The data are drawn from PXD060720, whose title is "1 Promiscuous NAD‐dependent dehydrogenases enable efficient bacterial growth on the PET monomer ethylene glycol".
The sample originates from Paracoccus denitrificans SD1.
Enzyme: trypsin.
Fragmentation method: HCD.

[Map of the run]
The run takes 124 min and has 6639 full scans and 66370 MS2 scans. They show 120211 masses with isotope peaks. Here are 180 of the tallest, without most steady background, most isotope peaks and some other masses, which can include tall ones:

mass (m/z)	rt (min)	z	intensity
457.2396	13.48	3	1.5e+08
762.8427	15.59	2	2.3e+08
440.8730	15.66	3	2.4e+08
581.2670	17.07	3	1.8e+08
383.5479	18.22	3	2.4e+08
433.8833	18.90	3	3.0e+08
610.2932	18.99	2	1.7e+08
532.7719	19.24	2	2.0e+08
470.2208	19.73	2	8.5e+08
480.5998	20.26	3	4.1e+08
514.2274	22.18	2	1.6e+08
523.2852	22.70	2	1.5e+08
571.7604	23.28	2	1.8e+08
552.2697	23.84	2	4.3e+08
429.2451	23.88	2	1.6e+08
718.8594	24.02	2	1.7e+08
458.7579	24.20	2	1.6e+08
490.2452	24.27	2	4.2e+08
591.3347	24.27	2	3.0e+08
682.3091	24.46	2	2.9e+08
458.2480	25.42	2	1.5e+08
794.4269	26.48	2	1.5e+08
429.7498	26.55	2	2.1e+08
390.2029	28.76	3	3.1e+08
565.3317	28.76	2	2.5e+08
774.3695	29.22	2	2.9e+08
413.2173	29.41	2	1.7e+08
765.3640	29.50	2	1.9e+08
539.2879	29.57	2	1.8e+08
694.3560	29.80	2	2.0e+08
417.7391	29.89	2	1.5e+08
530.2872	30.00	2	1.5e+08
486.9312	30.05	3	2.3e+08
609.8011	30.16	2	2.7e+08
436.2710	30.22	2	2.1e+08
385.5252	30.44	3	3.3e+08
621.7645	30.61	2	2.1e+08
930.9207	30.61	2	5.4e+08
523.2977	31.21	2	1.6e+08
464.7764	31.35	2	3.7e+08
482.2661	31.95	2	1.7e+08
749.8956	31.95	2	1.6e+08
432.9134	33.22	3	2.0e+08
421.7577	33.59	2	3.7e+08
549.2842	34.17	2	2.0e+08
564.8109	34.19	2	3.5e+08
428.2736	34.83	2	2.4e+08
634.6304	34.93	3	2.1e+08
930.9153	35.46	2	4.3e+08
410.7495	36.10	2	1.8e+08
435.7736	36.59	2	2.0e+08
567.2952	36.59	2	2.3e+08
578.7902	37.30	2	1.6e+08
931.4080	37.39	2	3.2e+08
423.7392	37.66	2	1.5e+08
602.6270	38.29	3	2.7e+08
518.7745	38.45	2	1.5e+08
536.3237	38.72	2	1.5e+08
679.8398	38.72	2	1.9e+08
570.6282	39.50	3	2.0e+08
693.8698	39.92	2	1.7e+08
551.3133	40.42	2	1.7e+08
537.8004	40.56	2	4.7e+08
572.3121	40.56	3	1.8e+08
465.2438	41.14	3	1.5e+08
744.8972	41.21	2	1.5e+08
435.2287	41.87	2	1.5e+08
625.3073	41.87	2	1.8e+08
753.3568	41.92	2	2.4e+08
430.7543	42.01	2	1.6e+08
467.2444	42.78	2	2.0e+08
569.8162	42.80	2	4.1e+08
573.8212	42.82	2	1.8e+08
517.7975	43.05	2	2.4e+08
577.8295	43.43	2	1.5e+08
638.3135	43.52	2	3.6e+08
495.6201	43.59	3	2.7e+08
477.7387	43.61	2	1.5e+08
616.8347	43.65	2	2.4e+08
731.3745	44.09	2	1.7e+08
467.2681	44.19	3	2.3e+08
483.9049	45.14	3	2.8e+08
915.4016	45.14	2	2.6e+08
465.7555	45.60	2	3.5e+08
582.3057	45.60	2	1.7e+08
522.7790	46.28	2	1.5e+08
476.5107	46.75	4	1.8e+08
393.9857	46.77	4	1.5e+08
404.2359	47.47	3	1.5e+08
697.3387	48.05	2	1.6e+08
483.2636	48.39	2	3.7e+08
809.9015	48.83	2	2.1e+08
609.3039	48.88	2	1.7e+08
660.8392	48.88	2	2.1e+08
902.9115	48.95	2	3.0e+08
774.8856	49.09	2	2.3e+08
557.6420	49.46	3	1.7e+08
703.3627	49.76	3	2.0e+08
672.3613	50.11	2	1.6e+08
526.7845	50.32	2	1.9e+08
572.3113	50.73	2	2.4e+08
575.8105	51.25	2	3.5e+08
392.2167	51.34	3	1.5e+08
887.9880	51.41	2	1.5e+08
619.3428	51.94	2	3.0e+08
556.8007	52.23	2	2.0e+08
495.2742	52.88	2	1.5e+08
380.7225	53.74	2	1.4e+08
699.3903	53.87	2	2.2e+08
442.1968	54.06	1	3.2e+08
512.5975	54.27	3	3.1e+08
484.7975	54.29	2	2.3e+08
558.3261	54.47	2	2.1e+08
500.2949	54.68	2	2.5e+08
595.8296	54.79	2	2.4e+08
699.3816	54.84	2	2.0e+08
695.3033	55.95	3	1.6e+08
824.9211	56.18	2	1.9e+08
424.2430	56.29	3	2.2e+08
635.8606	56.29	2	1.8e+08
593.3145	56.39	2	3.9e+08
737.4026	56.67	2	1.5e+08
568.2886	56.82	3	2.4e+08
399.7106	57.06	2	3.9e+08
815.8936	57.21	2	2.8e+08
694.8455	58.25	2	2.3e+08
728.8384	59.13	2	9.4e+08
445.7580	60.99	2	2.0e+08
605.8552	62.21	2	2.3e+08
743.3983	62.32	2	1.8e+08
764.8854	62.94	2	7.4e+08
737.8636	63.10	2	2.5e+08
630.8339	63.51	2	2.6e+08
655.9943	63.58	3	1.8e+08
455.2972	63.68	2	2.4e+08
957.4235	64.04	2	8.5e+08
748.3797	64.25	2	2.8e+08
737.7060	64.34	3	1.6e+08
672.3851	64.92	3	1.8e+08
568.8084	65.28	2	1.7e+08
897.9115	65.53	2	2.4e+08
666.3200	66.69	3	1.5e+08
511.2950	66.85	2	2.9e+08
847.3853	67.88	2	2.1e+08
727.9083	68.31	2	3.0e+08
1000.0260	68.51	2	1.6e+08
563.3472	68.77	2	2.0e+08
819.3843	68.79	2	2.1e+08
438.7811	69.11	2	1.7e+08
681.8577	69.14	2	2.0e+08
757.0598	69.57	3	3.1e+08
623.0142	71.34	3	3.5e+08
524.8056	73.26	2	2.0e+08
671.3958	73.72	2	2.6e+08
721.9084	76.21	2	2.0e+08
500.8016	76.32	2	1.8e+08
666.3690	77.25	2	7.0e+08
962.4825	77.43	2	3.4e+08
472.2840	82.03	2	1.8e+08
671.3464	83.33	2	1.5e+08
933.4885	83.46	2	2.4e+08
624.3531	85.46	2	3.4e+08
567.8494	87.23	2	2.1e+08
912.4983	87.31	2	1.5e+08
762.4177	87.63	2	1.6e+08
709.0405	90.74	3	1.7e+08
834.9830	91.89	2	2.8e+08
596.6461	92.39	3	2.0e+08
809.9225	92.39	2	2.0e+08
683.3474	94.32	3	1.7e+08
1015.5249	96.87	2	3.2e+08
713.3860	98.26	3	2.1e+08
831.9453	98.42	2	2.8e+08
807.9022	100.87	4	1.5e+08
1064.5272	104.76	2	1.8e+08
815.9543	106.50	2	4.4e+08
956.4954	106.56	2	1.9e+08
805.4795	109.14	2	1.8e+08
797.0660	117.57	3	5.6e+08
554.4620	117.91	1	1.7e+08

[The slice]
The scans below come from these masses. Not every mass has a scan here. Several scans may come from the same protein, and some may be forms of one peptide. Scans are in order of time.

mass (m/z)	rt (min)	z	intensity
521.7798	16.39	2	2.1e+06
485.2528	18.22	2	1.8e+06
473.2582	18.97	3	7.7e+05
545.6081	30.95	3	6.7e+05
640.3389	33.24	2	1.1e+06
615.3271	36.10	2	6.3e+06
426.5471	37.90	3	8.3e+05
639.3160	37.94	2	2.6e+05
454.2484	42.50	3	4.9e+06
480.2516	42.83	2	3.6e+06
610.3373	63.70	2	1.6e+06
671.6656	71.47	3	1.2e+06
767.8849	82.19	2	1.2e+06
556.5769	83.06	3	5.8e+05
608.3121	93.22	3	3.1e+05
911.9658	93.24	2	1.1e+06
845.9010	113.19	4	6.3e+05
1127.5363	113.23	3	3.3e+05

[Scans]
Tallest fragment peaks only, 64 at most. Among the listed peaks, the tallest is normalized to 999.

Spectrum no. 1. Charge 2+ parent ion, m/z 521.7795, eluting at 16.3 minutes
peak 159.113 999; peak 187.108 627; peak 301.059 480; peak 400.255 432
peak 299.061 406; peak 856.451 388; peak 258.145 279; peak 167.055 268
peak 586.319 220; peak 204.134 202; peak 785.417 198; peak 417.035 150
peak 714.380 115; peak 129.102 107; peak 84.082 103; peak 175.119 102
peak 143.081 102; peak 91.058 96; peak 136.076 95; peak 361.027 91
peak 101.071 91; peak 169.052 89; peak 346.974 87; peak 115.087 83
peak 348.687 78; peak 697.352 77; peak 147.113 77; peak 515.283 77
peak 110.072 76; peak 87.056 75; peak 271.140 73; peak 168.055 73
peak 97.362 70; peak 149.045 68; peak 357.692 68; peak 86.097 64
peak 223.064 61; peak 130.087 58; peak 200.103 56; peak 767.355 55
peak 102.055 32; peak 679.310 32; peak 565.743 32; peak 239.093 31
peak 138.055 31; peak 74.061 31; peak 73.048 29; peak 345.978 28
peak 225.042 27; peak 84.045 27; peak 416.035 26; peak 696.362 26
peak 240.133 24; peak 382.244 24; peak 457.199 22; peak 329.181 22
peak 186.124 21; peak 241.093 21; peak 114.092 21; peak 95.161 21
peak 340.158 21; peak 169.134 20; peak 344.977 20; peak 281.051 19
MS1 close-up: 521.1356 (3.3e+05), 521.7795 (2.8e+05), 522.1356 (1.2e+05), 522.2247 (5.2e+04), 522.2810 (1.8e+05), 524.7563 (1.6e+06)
Proposed peptide: SVAAQADPVGK
Posterior probability: 99%
Fragment matches: 84.045 [Imm-Q-NH3] | 84.082 [Imm-K-NH3] | 101.071 [Imm-Q] | 115.087 [internal AA-CO] | 129.102 [y1-H2O] | 130.087 [y1-NH3] | 143.081 [internal AA] | 147.113 [y1] | 159.113 [a2] | 186.124 [y2-H2O] | 187.108 [b2] | 200.103 [internal AQ] | 204.134 [y2] | 240.133 [b3-H2O] | 258.145 [b3] | 271.140 [internal AAQ] | 329.181 [b4] | 348.687 [y7-H2O++] | 357.692 [y7++] | 382.244 [y4-H2O] | 400.255 [y4] | 515.283 [y5] | 586.319 [y6] | 696.362 [y7-H2O] | 697.352 [y7-NH3] | 714.380 [y7] | 785.417 [y8] | 856.451 [y9]

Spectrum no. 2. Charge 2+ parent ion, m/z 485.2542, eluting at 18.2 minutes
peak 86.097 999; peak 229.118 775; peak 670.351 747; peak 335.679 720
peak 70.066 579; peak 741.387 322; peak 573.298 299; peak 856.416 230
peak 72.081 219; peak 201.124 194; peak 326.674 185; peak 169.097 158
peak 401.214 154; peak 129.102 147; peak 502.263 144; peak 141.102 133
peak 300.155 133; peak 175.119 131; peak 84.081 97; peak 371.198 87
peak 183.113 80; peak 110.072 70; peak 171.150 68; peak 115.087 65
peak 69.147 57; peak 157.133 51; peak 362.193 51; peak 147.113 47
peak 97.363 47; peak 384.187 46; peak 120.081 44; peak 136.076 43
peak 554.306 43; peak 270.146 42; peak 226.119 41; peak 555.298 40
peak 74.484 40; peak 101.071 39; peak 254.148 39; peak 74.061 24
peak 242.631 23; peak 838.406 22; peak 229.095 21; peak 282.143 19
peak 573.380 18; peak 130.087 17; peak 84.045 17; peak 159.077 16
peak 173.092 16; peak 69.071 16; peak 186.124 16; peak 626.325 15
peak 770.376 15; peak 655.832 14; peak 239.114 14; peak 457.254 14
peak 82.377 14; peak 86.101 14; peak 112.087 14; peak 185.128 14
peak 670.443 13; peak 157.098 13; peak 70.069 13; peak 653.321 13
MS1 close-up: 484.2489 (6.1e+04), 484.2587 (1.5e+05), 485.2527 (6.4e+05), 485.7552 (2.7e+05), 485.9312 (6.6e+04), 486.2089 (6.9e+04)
Proposed peptide: IDAPATPER
Posterior probability: 99%
Fragment matches: 70.066 [Imm-P] | 74.061 [Imm-T] | 84.045 [Imm-E-H2O] | 86.097 [Imm-L/I] | 112.087 [Imm-R-NH3] | 141.102 [internal AP-CO] | 169.097 [internal AP] | 173.092 [internal AT] | 175.119 [y1] | 201.124 [a2] | 229.118 [b2] | 242.631 [y4-H2O++] | 270.146 [internal PAT] | 282.143 [b3-H2O] | 300.155 [b3] | 326.674 [y6-H2O++] | 335.679 [y6++] | 362.193 [y7-H2O++] | 371.198 [y7++] | 384.187 [y3-NH3] | 401.214 [y3] | 502.263 [y4] | 573.298 [y5] | 653.321 [y6-NH3] | 670.351 [y6] | 741.387 [y7] | 838.406 [y8-H2O] | 856.416 [y8]

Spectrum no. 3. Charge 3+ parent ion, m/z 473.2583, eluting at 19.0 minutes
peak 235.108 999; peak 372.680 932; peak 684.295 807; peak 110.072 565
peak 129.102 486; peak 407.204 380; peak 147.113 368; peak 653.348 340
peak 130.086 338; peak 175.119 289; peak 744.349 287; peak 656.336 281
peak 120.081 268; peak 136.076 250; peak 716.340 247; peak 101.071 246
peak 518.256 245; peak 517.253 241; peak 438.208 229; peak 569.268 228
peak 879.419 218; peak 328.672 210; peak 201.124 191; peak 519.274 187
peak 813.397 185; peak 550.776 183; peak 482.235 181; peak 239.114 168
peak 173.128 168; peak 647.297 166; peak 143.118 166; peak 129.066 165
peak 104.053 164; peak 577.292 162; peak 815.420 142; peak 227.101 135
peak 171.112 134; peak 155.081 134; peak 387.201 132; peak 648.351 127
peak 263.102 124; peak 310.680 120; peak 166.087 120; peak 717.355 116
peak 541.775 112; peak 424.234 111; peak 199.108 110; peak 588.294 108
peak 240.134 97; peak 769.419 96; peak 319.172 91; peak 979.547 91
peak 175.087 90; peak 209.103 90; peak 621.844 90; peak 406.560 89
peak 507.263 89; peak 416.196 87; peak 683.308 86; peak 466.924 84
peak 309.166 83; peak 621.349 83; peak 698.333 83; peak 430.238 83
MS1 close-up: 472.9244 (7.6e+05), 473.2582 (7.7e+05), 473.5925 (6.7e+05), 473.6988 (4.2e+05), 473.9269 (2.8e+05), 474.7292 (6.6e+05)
Proposed peptide: GAAHTPIIHDSAVK as its M+1 isotope
Posterior probability: 99%
Fragment matches: 101.071 [a2] | 110.072 [Imm-H] | 129.066 [b2] | 129.102 [y1-H2O] | 130.086 [y1-NH3] | 147.113 [y1] | 328.672 [y6++] | 406.560 [y11+++] | 407.204 [internal AHTP] | 430.238 [y12+++] | 438.208 [b5] | 466.924 [parent-H2O+++] | 507.263 [b10++] | 517.253 [b6-H2O] | 518.256 [b6-H2O iso1] | 519.274 [y5] | 541.775 [b11-H2O++] | 550.776 [b11++] | 577.292 [b12-H2O++] | 648.351 [b7] | 656.336 [y6] | 769.419 [y7] | 979.547 [y9]

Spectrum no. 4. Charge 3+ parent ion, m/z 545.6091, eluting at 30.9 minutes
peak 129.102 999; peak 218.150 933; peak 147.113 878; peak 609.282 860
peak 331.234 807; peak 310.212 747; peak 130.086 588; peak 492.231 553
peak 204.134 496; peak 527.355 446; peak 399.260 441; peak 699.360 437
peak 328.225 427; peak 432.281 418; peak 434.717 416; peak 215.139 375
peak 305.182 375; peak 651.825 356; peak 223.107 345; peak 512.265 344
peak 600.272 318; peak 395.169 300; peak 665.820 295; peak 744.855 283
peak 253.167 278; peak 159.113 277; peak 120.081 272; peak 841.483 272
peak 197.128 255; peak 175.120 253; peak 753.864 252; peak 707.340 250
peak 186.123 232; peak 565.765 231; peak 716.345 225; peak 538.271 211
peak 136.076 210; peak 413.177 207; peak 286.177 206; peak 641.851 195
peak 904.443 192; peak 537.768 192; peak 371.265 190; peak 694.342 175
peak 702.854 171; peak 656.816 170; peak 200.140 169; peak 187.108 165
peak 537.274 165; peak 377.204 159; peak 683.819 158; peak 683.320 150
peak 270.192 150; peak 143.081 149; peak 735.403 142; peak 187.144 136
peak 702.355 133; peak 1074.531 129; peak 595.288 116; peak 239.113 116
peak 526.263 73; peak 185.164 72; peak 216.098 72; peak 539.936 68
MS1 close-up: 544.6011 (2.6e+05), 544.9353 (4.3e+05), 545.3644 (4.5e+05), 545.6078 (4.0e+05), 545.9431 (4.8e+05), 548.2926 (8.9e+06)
Proposed peptide: LRPDRDDDFSITGK
Posterior probability: 99%
Fragment matches: 120.081 [Imm-F] | 129.102 [y1-H2O] | 130.086 [y1-NH3] | 147.113 [y1] | 175.120 [b3-H2O++] | 186.123 [y2-H2O] | 187.108 [y2-NH3] | 204.134 [y2] | 253.167 [b2-NH3] | 270.192 [b2] | 305.182 [y3] | 377.204 [b6++] | 434.717 [b7++] | 492.231 [b8++] | 539.936 [parent-NH3+++] | 565.765 [b9++] | 600.272 [b10-H2O++] | 609.282 [b10++] | 656.816 [b11-H2O++] | 665.820 [b11++] | 683.320 [y12++] | 683.819 [y12++ iso1] | 707.340 [b12-H2O++] | 716.345 [b12++] | 744.855 [b13++]

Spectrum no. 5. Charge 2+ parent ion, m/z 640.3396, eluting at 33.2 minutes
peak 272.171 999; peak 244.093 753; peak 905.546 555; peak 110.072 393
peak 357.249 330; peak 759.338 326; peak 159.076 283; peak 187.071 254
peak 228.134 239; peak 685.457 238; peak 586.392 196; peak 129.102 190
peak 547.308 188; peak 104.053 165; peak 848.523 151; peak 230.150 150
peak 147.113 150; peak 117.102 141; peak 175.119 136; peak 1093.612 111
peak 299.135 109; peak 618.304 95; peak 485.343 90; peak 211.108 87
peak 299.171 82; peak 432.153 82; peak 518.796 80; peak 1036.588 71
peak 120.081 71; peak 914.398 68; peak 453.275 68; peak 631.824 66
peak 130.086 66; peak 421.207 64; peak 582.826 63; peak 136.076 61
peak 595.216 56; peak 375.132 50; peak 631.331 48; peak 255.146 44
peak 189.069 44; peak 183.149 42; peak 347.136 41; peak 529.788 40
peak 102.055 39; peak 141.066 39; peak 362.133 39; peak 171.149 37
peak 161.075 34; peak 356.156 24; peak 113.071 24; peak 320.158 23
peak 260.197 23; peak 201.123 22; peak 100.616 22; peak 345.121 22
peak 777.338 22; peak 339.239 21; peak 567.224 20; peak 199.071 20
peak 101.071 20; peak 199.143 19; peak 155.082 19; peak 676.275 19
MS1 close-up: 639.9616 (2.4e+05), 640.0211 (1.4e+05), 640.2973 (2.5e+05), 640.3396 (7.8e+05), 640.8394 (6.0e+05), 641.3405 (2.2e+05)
Proposed peptide: DAGMGYVTKPLK
Posterior probability: 99%
Fragment matches: 104.053 [Imm-M] | 129.102 [y1-H2O] | 130.086 [y1-NH3] | 136.076 [Imm-Y] | 147.113 [y1] | 159.076 [a2] | 161.075 [internal GM-CO] | 187.071 [b2] | 189.069 [internal GM] | 201.123 [internal VT] | 230.150 [internal TK] | 244.093 [b3] | 260.197 [y2] | 320.158 [internal GYV] | 339.239 [y3-H2O] | 347.136 [a4] | 357.249 [y3] | 375.132 [b4] | 421.207 [internal GYVT] | 432.153 [b5] | 453.275 [y8++] | 485.343 [y4] | 518.796 [y9++] | 547.308 [y10++] | 567.224 [a6] | 582.826 [y11++] | 586.392 [y5] | 595.216 [b6] | 631.331 [parent-H2O++] | 631.824 [parent-NH3++] | 676.275 [b7-H2O] | 685.457 [y6] | 848.523 [y7] | 905.546 [y8] | 1036.588 [y9] | 1093.612 [y10]

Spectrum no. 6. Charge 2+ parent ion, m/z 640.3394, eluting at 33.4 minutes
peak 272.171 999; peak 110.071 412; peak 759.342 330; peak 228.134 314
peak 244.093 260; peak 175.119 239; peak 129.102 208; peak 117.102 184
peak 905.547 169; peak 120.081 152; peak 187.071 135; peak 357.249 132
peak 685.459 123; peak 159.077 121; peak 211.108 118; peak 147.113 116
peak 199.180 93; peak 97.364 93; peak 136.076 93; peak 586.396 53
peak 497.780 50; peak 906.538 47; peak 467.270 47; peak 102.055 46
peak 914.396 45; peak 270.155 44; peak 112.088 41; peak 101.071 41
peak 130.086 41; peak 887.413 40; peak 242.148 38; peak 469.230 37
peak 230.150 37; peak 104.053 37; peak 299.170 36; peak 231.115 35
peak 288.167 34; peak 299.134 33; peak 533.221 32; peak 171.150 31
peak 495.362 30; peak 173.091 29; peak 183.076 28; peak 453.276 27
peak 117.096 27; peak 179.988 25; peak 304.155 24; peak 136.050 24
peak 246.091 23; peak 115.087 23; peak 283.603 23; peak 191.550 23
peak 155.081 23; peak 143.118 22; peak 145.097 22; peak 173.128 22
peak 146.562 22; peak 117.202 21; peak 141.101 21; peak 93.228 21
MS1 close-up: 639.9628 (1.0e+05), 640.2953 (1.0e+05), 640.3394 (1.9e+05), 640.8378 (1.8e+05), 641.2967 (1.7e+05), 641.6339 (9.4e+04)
Same precursor as scan 5 and at about the same time. Shared peaks include that scan's b2, b3, y1, y3, y5, y6, y8 and y8++.
Proposed peptide: DAGMGYVTKPLK
Posterior probability: 99%
Fragment matches: 104.053 [Imm-M] | 129.102 [y1-H2O] | 130.086 [y1-NH3] | 136.076 [Imm-Y] | 147.113 [y1] | 159.077 [a2] | 187.071 [b2] | 244.093 [b3] | 246.091 [internal GMG] | 357.249 [y3] | 453.276 [y8++] | 586.396 [y5] | 685.459 [y6] | 905.547 [y8]

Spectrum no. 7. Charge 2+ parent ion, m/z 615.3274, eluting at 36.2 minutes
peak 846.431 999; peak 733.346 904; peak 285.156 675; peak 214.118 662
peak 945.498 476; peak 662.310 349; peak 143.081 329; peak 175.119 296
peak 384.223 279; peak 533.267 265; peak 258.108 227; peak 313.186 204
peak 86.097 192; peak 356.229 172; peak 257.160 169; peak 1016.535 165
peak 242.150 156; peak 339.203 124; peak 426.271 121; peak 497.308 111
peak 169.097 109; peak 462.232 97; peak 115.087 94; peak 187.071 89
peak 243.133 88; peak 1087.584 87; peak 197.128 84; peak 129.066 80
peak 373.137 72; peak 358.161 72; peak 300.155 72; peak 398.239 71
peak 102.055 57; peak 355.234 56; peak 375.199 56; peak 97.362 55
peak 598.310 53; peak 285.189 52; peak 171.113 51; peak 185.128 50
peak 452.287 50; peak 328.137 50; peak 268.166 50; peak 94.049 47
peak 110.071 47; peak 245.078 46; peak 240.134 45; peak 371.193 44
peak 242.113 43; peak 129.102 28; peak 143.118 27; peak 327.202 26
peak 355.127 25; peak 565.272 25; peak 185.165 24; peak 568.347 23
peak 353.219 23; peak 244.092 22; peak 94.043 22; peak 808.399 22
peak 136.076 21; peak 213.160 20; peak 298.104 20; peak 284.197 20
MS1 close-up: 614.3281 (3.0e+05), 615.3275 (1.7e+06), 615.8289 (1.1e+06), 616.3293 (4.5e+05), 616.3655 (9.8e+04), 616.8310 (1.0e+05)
Proposed peptide: AAAAVLAEASAER
Posterior probability: 99%
Fragment matches: 86.097 [Imm-L/I] | 102.055 [Imm-E] | 115.087 [a2] | 143.081 [b2] | 143.118 [internal AV-CO] | 171.113 [internal AV] | 175.119 [y1] | 185.128 [internal LA] | 185.165 [internal VL-CO] | 213.160 [internal VL] | 214.118 [b3] | 242.150 [internal AAV] | 257.160 [a4] | 284.197 [internal AVL] | 285.156 [b4] | 313.186 [internal AAAV] | 355.234 [internal AAVL] | 356.229 [a5] | 375.199 [y3] | 384.223 [b5] | 462.232 [y4] | 497.308 [b6] | 533.267 [y5] | 568.347 [b7] | 662.310 [y6] | 733.346 [y7] | 846.431 [y8] | 945.498 [y9] | 1016.535 [y10]

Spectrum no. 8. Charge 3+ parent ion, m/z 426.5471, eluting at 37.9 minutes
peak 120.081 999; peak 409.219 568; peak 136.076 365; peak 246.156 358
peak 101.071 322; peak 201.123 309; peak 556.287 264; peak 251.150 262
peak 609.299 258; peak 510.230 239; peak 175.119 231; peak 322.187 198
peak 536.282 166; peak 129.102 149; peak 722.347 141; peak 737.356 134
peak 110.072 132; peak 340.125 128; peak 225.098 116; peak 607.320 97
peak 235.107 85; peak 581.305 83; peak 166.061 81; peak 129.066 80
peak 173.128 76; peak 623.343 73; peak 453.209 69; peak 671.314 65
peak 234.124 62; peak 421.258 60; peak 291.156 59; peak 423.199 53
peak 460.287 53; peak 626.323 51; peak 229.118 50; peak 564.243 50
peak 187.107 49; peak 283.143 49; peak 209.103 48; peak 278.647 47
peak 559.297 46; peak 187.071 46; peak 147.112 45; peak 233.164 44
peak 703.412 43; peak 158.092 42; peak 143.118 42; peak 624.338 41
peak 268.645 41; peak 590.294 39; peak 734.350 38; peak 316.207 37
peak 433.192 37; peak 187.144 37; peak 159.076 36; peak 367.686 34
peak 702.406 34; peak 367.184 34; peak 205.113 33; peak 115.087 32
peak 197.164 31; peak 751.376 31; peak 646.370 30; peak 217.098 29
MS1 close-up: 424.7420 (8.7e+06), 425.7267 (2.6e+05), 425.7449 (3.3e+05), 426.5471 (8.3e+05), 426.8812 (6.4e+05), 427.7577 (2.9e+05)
Proposed peptide: IHAVDADFYAR
Posterior probability: 99%
Fragment matches: 110.072 [Imm-H] | 120.081 [Imm-F] | 136.076 [Imm-Y] | 158.092 [y1-NH3] | 159.076 [internal DA-CO] | 175.119 [y1] | 187.071 [internal DA] | 205.113 [y3++] | 209.103 [internal HA] | 235.107 [internal YA] | 246.156 [y2] | 251.150 [b2] | 268.645 [b5++] | 278.647 [y4++] | 322.187 [b3] | 409.219 [y3] | 421.258 [b4] | 423.199 [internal HAVD] | 536.282 [b5] | 556.287 [y4] | 607.320 [b6] | 671.314 [y5] | 722.347 [b7]

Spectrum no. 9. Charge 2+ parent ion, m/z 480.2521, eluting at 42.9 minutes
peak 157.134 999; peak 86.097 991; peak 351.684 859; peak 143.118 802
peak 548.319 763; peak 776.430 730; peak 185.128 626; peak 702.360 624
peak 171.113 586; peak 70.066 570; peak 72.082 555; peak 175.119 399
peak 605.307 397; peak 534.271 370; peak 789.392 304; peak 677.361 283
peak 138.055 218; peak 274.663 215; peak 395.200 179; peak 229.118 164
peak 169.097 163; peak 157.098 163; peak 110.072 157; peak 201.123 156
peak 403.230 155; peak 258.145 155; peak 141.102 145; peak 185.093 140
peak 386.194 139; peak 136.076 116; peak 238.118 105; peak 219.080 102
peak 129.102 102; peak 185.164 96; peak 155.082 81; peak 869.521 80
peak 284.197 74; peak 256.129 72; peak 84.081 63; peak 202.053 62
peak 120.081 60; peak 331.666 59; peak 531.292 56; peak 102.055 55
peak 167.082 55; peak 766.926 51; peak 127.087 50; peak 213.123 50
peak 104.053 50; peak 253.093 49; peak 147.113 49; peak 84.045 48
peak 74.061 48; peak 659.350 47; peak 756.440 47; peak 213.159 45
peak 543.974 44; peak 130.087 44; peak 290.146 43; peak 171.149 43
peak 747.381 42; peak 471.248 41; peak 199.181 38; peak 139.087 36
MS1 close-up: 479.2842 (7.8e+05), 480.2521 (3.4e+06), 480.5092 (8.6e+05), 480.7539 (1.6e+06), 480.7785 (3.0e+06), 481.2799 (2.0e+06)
Proposed peptide: GLSPAMLDR
Posterior probability: 99%
Fragment matches: 70.066 [Imm-P] | 86.097 [Imm-L/I] | 104.053 [Imm-M] | 141.102 [internal PA-CO] | 143.118 [a2] | 157.098 [internal SP-CO] | 167.082 [internal SP-H2O] | 169.097 [internal PA] | 171.113 [b2] | 175.119 [y1] | 185.093 [internal SP] | 201.123 [internal LS] | 229.118 [internal LD] | 238.118 [internal SPA-H2O] | 256.129 [internal SPA] | 258.145 [b3] | 290.146 [y2] | 351.684 [y6++] | 386.194 [y7-H2O++] | 395.200 [y7++] | 403.230 [y3] | 471.248 [parent-H2O++] | 534.271 [y4] | 605.307 [y5] | 702.360 [y6] | 789.392 [y7]
Probably co-isolated: AIVEPYIR (2+), giving 185.128 [b2] | 284.197 [b3] | 548.319 [y4] | 677.361 [y5] | 776.430 [y6]

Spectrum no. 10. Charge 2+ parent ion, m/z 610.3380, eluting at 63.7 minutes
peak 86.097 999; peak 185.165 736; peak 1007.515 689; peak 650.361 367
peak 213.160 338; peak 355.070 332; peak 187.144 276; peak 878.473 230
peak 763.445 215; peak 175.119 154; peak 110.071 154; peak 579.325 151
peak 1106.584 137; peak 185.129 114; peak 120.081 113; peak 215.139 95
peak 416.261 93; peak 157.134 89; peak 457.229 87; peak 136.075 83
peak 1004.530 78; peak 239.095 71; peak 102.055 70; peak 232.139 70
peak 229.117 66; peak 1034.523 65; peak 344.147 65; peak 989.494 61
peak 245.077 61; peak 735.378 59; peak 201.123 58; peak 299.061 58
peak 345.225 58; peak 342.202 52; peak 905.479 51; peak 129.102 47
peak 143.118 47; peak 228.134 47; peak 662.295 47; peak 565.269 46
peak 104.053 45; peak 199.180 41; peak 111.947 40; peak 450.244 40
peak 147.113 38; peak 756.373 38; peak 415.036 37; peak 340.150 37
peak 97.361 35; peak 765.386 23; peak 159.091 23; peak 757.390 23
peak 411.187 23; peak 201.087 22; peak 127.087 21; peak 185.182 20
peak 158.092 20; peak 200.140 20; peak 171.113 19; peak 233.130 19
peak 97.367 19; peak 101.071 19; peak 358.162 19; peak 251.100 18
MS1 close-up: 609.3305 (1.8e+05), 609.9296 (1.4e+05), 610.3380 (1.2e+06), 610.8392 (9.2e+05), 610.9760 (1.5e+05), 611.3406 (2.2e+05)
Proposed peptide: IVEDIAYALGR
Posterior probability: 99%
Fragment matches: 86.097 [Imm-L/I] | 102.055 [Imm-E] | 136.075 [Imm-Y] | 143.118 [internal LG-CO] | 157.134 [internal IA-CO] | 158.092 [y1-NH3] | 171.113 [internal LG] | 175.119 [y1] | 185.129 [internal IA] | 185.165 [a2] | 201.123 [internal VE-CO] | 213.160 [b2] | 229.117 [internal VE] | 232.139 [y2] | 245.077 [internal ED] | 340.150 [internal EDI-H2O] | 342.202 [b3] | 344.147 [internal VED] | 345.225 [y3] | 358.162 [internal EDI] | 416.261 [y4] | 457.229 [b4] | 579.325 [y5] | 650.361 [y6] | 763.445 [y7] | 878.473 [y8] | 1007.515 [y9] | 1106.584 [y10]

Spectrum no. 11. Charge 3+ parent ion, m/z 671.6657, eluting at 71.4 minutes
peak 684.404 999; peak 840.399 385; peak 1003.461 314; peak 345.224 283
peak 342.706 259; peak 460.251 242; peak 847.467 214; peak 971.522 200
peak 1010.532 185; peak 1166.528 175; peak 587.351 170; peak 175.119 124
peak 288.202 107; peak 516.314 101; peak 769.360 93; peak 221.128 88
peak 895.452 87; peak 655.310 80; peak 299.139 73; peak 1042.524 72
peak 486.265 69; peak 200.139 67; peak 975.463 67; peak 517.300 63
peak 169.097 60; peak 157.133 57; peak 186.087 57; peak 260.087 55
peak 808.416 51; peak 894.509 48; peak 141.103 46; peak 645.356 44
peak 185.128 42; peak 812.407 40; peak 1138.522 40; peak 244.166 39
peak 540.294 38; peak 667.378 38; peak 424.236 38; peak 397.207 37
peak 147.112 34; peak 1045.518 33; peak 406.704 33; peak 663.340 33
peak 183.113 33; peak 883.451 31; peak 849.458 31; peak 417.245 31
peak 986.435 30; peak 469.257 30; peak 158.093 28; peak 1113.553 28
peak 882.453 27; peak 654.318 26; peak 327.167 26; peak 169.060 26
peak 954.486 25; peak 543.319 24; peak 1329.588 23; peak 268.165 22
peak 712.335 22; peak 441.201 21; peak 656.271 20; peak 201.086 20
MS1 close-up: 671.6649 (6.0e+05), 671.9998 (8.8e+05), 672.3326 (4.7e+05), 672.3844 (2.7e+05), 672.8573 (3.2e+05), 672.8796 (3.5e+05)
Proposed peptide: ALFHADNAYYYPAVELR
Posterior probability: 99%
Fragment matches: 141.103 [internal PA-CO] | 157.133 [a2] | 158.093 [y1-NH3] | 169.097 [internal PA] | 175.119 [y1] | 185.128 [b2] | 186.087 [internal NA] | 268.165 [internal PAV] | 288.202 [y2] | 342.706 [y6++] | 397.207 [internal PAVE] | 417.245 [y3] | 424.236 [y7++] | 469.257 [b4] | 516.314 [y4] | 540.294 [b5] | 587.351 [y5] | 667.378 [y6-NH3] | 684.404 [y6] | 769.360 [b7] | 812.407 [a8] | 840.399 [b8] | 847.467 [y7] | 975.463 [a9] | 986.435 [b9-NH3] | 1003.461 [b9] | 1010.532 [y8] | 1166.528 [b10] | 1329.588 [b11]

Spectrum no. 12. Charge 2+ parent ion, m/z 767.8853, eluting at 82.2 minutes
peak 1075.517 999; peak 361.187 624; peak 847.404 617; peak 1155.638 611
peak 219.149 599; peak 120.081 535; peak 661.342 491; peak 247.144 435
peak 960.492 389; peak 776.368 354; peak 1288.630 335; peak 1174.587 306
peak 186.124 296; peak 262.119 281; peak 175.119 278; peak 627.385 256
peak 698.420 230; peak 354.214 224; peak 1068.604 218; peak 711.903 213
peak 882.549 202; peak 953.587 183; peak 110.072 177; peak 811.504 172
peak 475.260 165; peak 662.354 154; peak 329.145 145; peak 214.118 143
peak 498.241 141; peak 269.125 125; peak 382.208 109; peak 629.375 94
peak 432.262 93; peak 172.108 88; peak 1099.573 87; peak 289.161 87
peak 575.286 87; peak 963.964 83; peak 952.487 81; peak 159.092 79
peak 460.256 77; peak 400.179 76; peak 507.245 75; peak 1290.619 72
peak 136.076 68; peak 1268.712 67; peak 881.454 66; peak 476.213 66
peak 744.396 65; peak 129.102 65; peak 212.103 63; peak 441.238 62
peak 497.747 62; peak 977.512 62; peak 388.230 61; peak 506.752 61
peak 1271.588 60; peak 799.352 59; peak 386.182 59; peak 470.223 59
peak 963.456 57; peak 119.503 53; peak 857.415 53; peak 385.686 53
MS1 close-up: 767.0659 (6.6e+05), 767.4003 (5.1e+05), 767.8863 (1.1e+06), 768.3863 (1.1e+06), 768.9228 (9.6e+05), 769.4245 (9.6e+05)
Proposed peptide: VFNVDLADWSVNR
Posterior probability: 99%
Fragment matches: 120.081 [Imm-F] | 159.092 [Imm-W] | 175.119 [y1] | 186.124 [internal NV-CO] | 214.118 [internal NV] | 219.149 [a2] | 247.144 [b2] | 262.119 [internal FN] | 289.161 [y2] | 329.145 [internal NVD] | 361.187 [b3] | 388.230 [y3] | 432.262 [a4] | 460.256 [b4] | 475.260 [y4] | 476.213 [internal FNVD] | 575.286 [b5] | 661.342 [y5] | 776.368 [y6] | 847.404 [y7] | 960.492 [y8] | 1075.517 [y9] | 1174.587 [y10] | 1288.630 [y11]

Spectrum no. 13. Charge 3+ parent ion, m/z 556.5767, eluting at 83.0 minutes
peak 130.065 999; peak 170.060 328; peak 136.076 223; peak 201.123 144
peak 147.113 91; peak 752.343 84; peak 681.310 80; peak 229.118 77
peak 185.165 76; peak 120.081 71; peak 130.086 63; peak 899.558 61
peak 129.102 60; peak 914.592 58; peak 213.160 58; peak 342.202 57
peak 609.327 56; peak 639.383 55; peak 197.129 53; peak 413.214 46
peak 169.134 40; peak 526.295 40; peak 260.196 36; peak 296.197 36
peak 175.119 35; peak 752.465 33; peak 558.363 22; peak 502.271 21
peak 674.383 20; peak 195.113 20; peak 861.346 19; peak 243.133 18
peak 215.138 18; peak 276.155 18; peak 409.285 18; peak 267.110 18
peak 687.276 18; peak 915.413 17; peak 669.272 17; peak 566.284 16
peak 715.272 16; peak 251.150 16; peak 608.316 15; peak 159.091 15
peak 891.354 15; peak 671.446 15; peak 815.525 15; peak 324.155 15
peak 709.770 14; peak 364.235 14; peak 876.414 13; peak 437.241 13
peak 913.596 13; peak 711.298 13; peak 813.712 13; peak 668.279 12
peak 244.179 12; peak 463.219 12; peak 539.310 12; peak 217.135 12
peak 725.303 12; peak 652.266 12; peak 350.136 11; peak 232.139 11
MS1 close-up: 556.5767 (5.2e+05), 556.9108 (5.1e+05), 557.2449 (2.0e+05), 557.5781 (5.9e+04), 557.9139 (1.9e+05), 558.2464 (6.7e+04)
Proposed peptide: no confident match

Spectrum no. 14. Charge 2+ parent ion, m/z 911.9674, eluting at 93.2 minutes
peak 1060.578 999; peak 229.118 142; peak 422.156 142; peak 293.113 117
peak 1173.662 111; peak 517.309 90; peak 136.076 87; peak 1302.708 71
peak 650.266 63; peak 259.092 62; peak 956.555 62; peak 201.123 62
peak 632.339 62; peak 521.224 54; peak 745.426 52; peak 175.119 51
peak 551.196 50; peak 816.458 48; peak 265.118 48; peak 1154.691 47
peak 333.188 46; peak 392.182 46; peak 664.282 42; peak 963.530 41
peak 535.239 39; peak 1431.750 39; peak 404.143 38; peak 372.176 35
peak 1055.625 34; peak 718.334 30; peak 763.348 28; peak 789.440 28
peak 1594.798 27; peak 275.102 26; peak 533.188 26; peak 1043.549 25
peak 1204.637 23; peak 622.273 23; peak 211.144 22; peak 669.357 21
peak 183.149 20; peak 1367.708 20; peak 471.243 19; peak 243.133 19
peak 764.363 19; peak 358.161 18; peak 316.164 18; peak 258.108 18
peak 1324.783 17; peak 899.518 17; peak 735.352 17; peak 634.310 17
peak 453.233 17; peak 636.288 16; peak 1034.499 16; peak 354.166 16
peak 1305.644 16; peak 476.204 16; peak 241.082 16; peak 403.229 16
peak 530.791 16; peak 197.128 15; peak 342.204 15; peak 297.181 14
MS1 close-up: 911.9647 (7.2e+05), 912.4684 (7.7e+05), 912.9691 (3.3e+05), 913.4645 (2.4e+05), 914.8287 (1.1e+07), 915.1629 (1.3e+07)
Proposed peptide: VEYEELPFAIDAISAR
Posterior probability: 99%
Fragment matches: 136.076 [Imm-Y] | 175.119 [y1] | 183.149 [internal LP-CO] | 201.123 [a2] | 211.144 [internal LP] | 229.118 [b2] | 241.082 [internal EE-H2O] | 243.133 [internal EL] | 259.092 [internal EE] | 265.118 [internal EY-CO] | 275.102 [internal EY-H2O] | 293.113 [internal EY] | 316.164 [y3-NH3] | 333.188 [y3] | 354.166 [internal EEL-H2O] | 372.176 [internal EEL] | 392.182 [b3] | 404.143 [internal EYE-H2O] | 422.156 [internal EYE] | 517.309 [y5] | 521.224 [b4] | 530.791 [y10++] | 535.239 [internal YEEL] | 551.196 [internal EYEE] | 622.273 [a5] | 632.339 [y6] | 650.266 [b5] | 735.352 [a6] | 745.426 [y7] | 763.348 [b6] | 816.458 [y8] | 963.530 [y9] | 1043.549 [y10-NH3] | 1060.578 [y10] | 1173.662 [y11] | 1302.708 [y12] | 1431.750 [y13] | 1594.798 [y14]

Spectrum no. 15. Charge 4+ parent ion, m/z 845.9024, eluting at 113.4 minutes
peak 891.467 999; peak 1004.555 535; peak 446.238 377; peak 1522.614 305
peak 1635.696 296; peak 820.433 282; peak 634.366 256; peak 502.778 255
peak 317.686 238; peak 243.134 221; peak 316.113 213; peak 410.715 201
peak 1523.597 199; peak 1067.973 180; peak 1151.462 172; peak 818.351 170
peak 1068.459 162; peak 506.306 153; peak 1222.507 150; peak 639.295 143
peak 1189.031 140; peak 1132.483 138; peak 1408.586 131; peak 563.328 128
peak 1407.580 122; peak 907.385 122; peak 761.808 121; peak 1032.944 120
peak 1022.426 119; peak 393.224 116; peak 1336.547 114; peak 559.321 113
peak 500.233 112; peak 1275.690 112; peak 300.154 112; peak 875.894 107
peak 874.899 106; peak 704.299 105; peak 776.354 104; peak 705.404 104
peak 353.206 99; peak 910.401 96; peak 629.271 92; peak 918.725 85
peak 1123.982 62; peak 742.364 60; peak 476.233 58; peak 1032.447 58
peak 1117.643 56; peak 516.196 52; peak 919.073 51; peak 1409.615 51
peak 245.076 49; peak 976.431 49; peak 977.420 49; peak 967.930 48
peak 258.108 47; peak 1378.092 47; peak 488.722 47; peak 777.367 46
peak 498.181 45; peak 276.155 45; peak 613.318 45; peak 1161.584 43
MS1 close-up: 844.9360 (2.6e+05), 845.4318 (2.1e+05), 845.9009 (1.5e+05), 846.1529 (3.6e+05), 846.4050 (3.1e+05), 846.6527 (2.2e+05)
Proposed peptide: HAALIGAADAILEAEDAILDANAEDMHYAEEK
Posterior probability: 99%
Fragment matches: 243.134 [internal LE] | 245.076 [internal ED] | 258.108 [internal AAD] | 276.155 [y2] | 300.154 [internal DAI] | 316.113 [internal AED] | 317.686 [b7++] | 353.206 [b8++] | 393.224 [b4] | 410.715 [b9++] | 446.238 [b10++] | 476.233 [y4] | 502.778 [b11++] | 506.306 [b5] | 559.321 [b12++] | 563.328 [b6] | 634.366 [b7] | 639.295 [y5] | 704.299 [y12++] | 705.404 [b8] | 761.808 [y13++] | 776.354 [y6] | 818.351 [y14++] | 820.433 [b9] | 874.899 [y15++] | 891.467 [b10] | 907.385 [y7] | 910.401 [y16++] | 967.930 [y17++] | 1004.555 [b11] | 1022.426 [y8] | 1032.447 [y18++] | 1032.944 [y18++ iso1] | 1067.973 [y19++] | 1117.643 [b12] | 1123.982 [y20-NH3++] | 1132.483 [y20++] | 1151.462 [y9] | 1189.031 [y21++] | 1222.507 [y10] | 1336.547 [y11] | 1407.580 [y12] | 1408.586 [y12 iso1] | 1409.615 [y26++] | 1522.614 [y13] | 1635.696 [y14]

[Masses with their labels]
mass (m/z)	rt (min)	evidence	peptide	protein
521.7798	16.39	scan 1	SVAAQADPVGK	proA
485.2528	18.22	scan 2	IDAPATPER	Xanthine dehydrogenase, molybdenum binding subunit apoprotein / Xanthine oxidase (A1B9X8)
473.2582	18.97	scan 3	GAAHTPIIHDSAVK as its M+1 isotope	Xanthine dehydrogenase, molybdenum binding subunit apoprotein / Xanthine oxidase (A1B9X8)
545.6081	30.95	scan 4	LRPDRDDDFSITGK	Xanthine dehydrogenase, molybdenum binding subunit apoprotein / Xanthine oxidase (A1B9X8)
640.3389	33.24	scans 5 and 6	DAGMGYVTKPLK	Xanthine dehydrogenase, molybdenum binding subunit apoprotein / Xanthine oxidase (A1B9X8)
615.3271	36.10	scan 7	AAAAVLAEASAER	proA
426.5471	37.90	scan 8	IHAVDADFYAR	Xanthine dehydrogenase, molybdenum binding subunit apoprotein / Xanthine oxidase (A1B9X8)
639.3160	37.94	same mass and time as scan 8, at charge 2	IHAVDADFYAR	Xanthine dehydrogenase, molybdenum binding subunit apoprotein / Xanthine oxidase (A1B9X8)
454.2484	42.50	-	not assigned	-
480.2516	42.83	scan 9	GLSPAMLDR	proA
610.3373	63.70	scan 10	IVEDIAYALGR	Xanthine dehydrogenase, molybdenum binding subunit apoprotein / Xanthine oxidase (A1B9X8)
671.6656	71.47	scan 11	ALFHADNAYYYPAVELR	Xanthine dehydrogenase, molybdenum binding subunit apoprotein / Xanthine oxidase (A1B9X8)
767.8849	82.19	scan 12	VFNVDLADWSVNR	Xanthine dehydrogenase, molybdenum binding subunit apoprotein / Xanthine oxidase (A1B9X8)
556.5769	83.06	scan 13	not assigned	-
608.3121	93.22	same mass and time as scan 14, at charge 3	VEYEELPFAIDAISAR	Xanthine dehydrogenase, molybdenum binding subunit apoprotein / Xanthine oxidase (A1B9X8)
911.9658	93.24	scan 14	VEYEELPFAIDAISAR	Xanthine dehydrogenase, molybdenum binding subunit apoprotein / Xanthine oxidase (A1B9X8)
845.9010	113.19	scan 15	HAALIGAADAILEAEDAILDANAEDMHYAEEK	proA
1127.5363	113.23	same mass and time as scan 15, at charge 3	HAALIGAADAILEAEDAILDANAEDMHYAEEK	proA

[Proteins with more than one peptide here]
- Scans 1, 7, 9 and 15: 4 peptides of Gamma-glutamyl phosphate reductase (proA, A1BAM3). These scans cover residues 22-34, 36-76 and 93-103 of its 423 residues.
- Scans 2, 3, 4, 5, 6, 8, 10, 11, 12 and 14: 9 peptides of Xanthine dehydrogenase, molybdenum binding subunit apoprotein / Xanthine oxidase (Pden_4258, A1B9X8). These scans cover residues 9-22, 127-154, 264-277, 295-305, 320-336, 365-375, 699-711 and 752-760 of its 770 residues.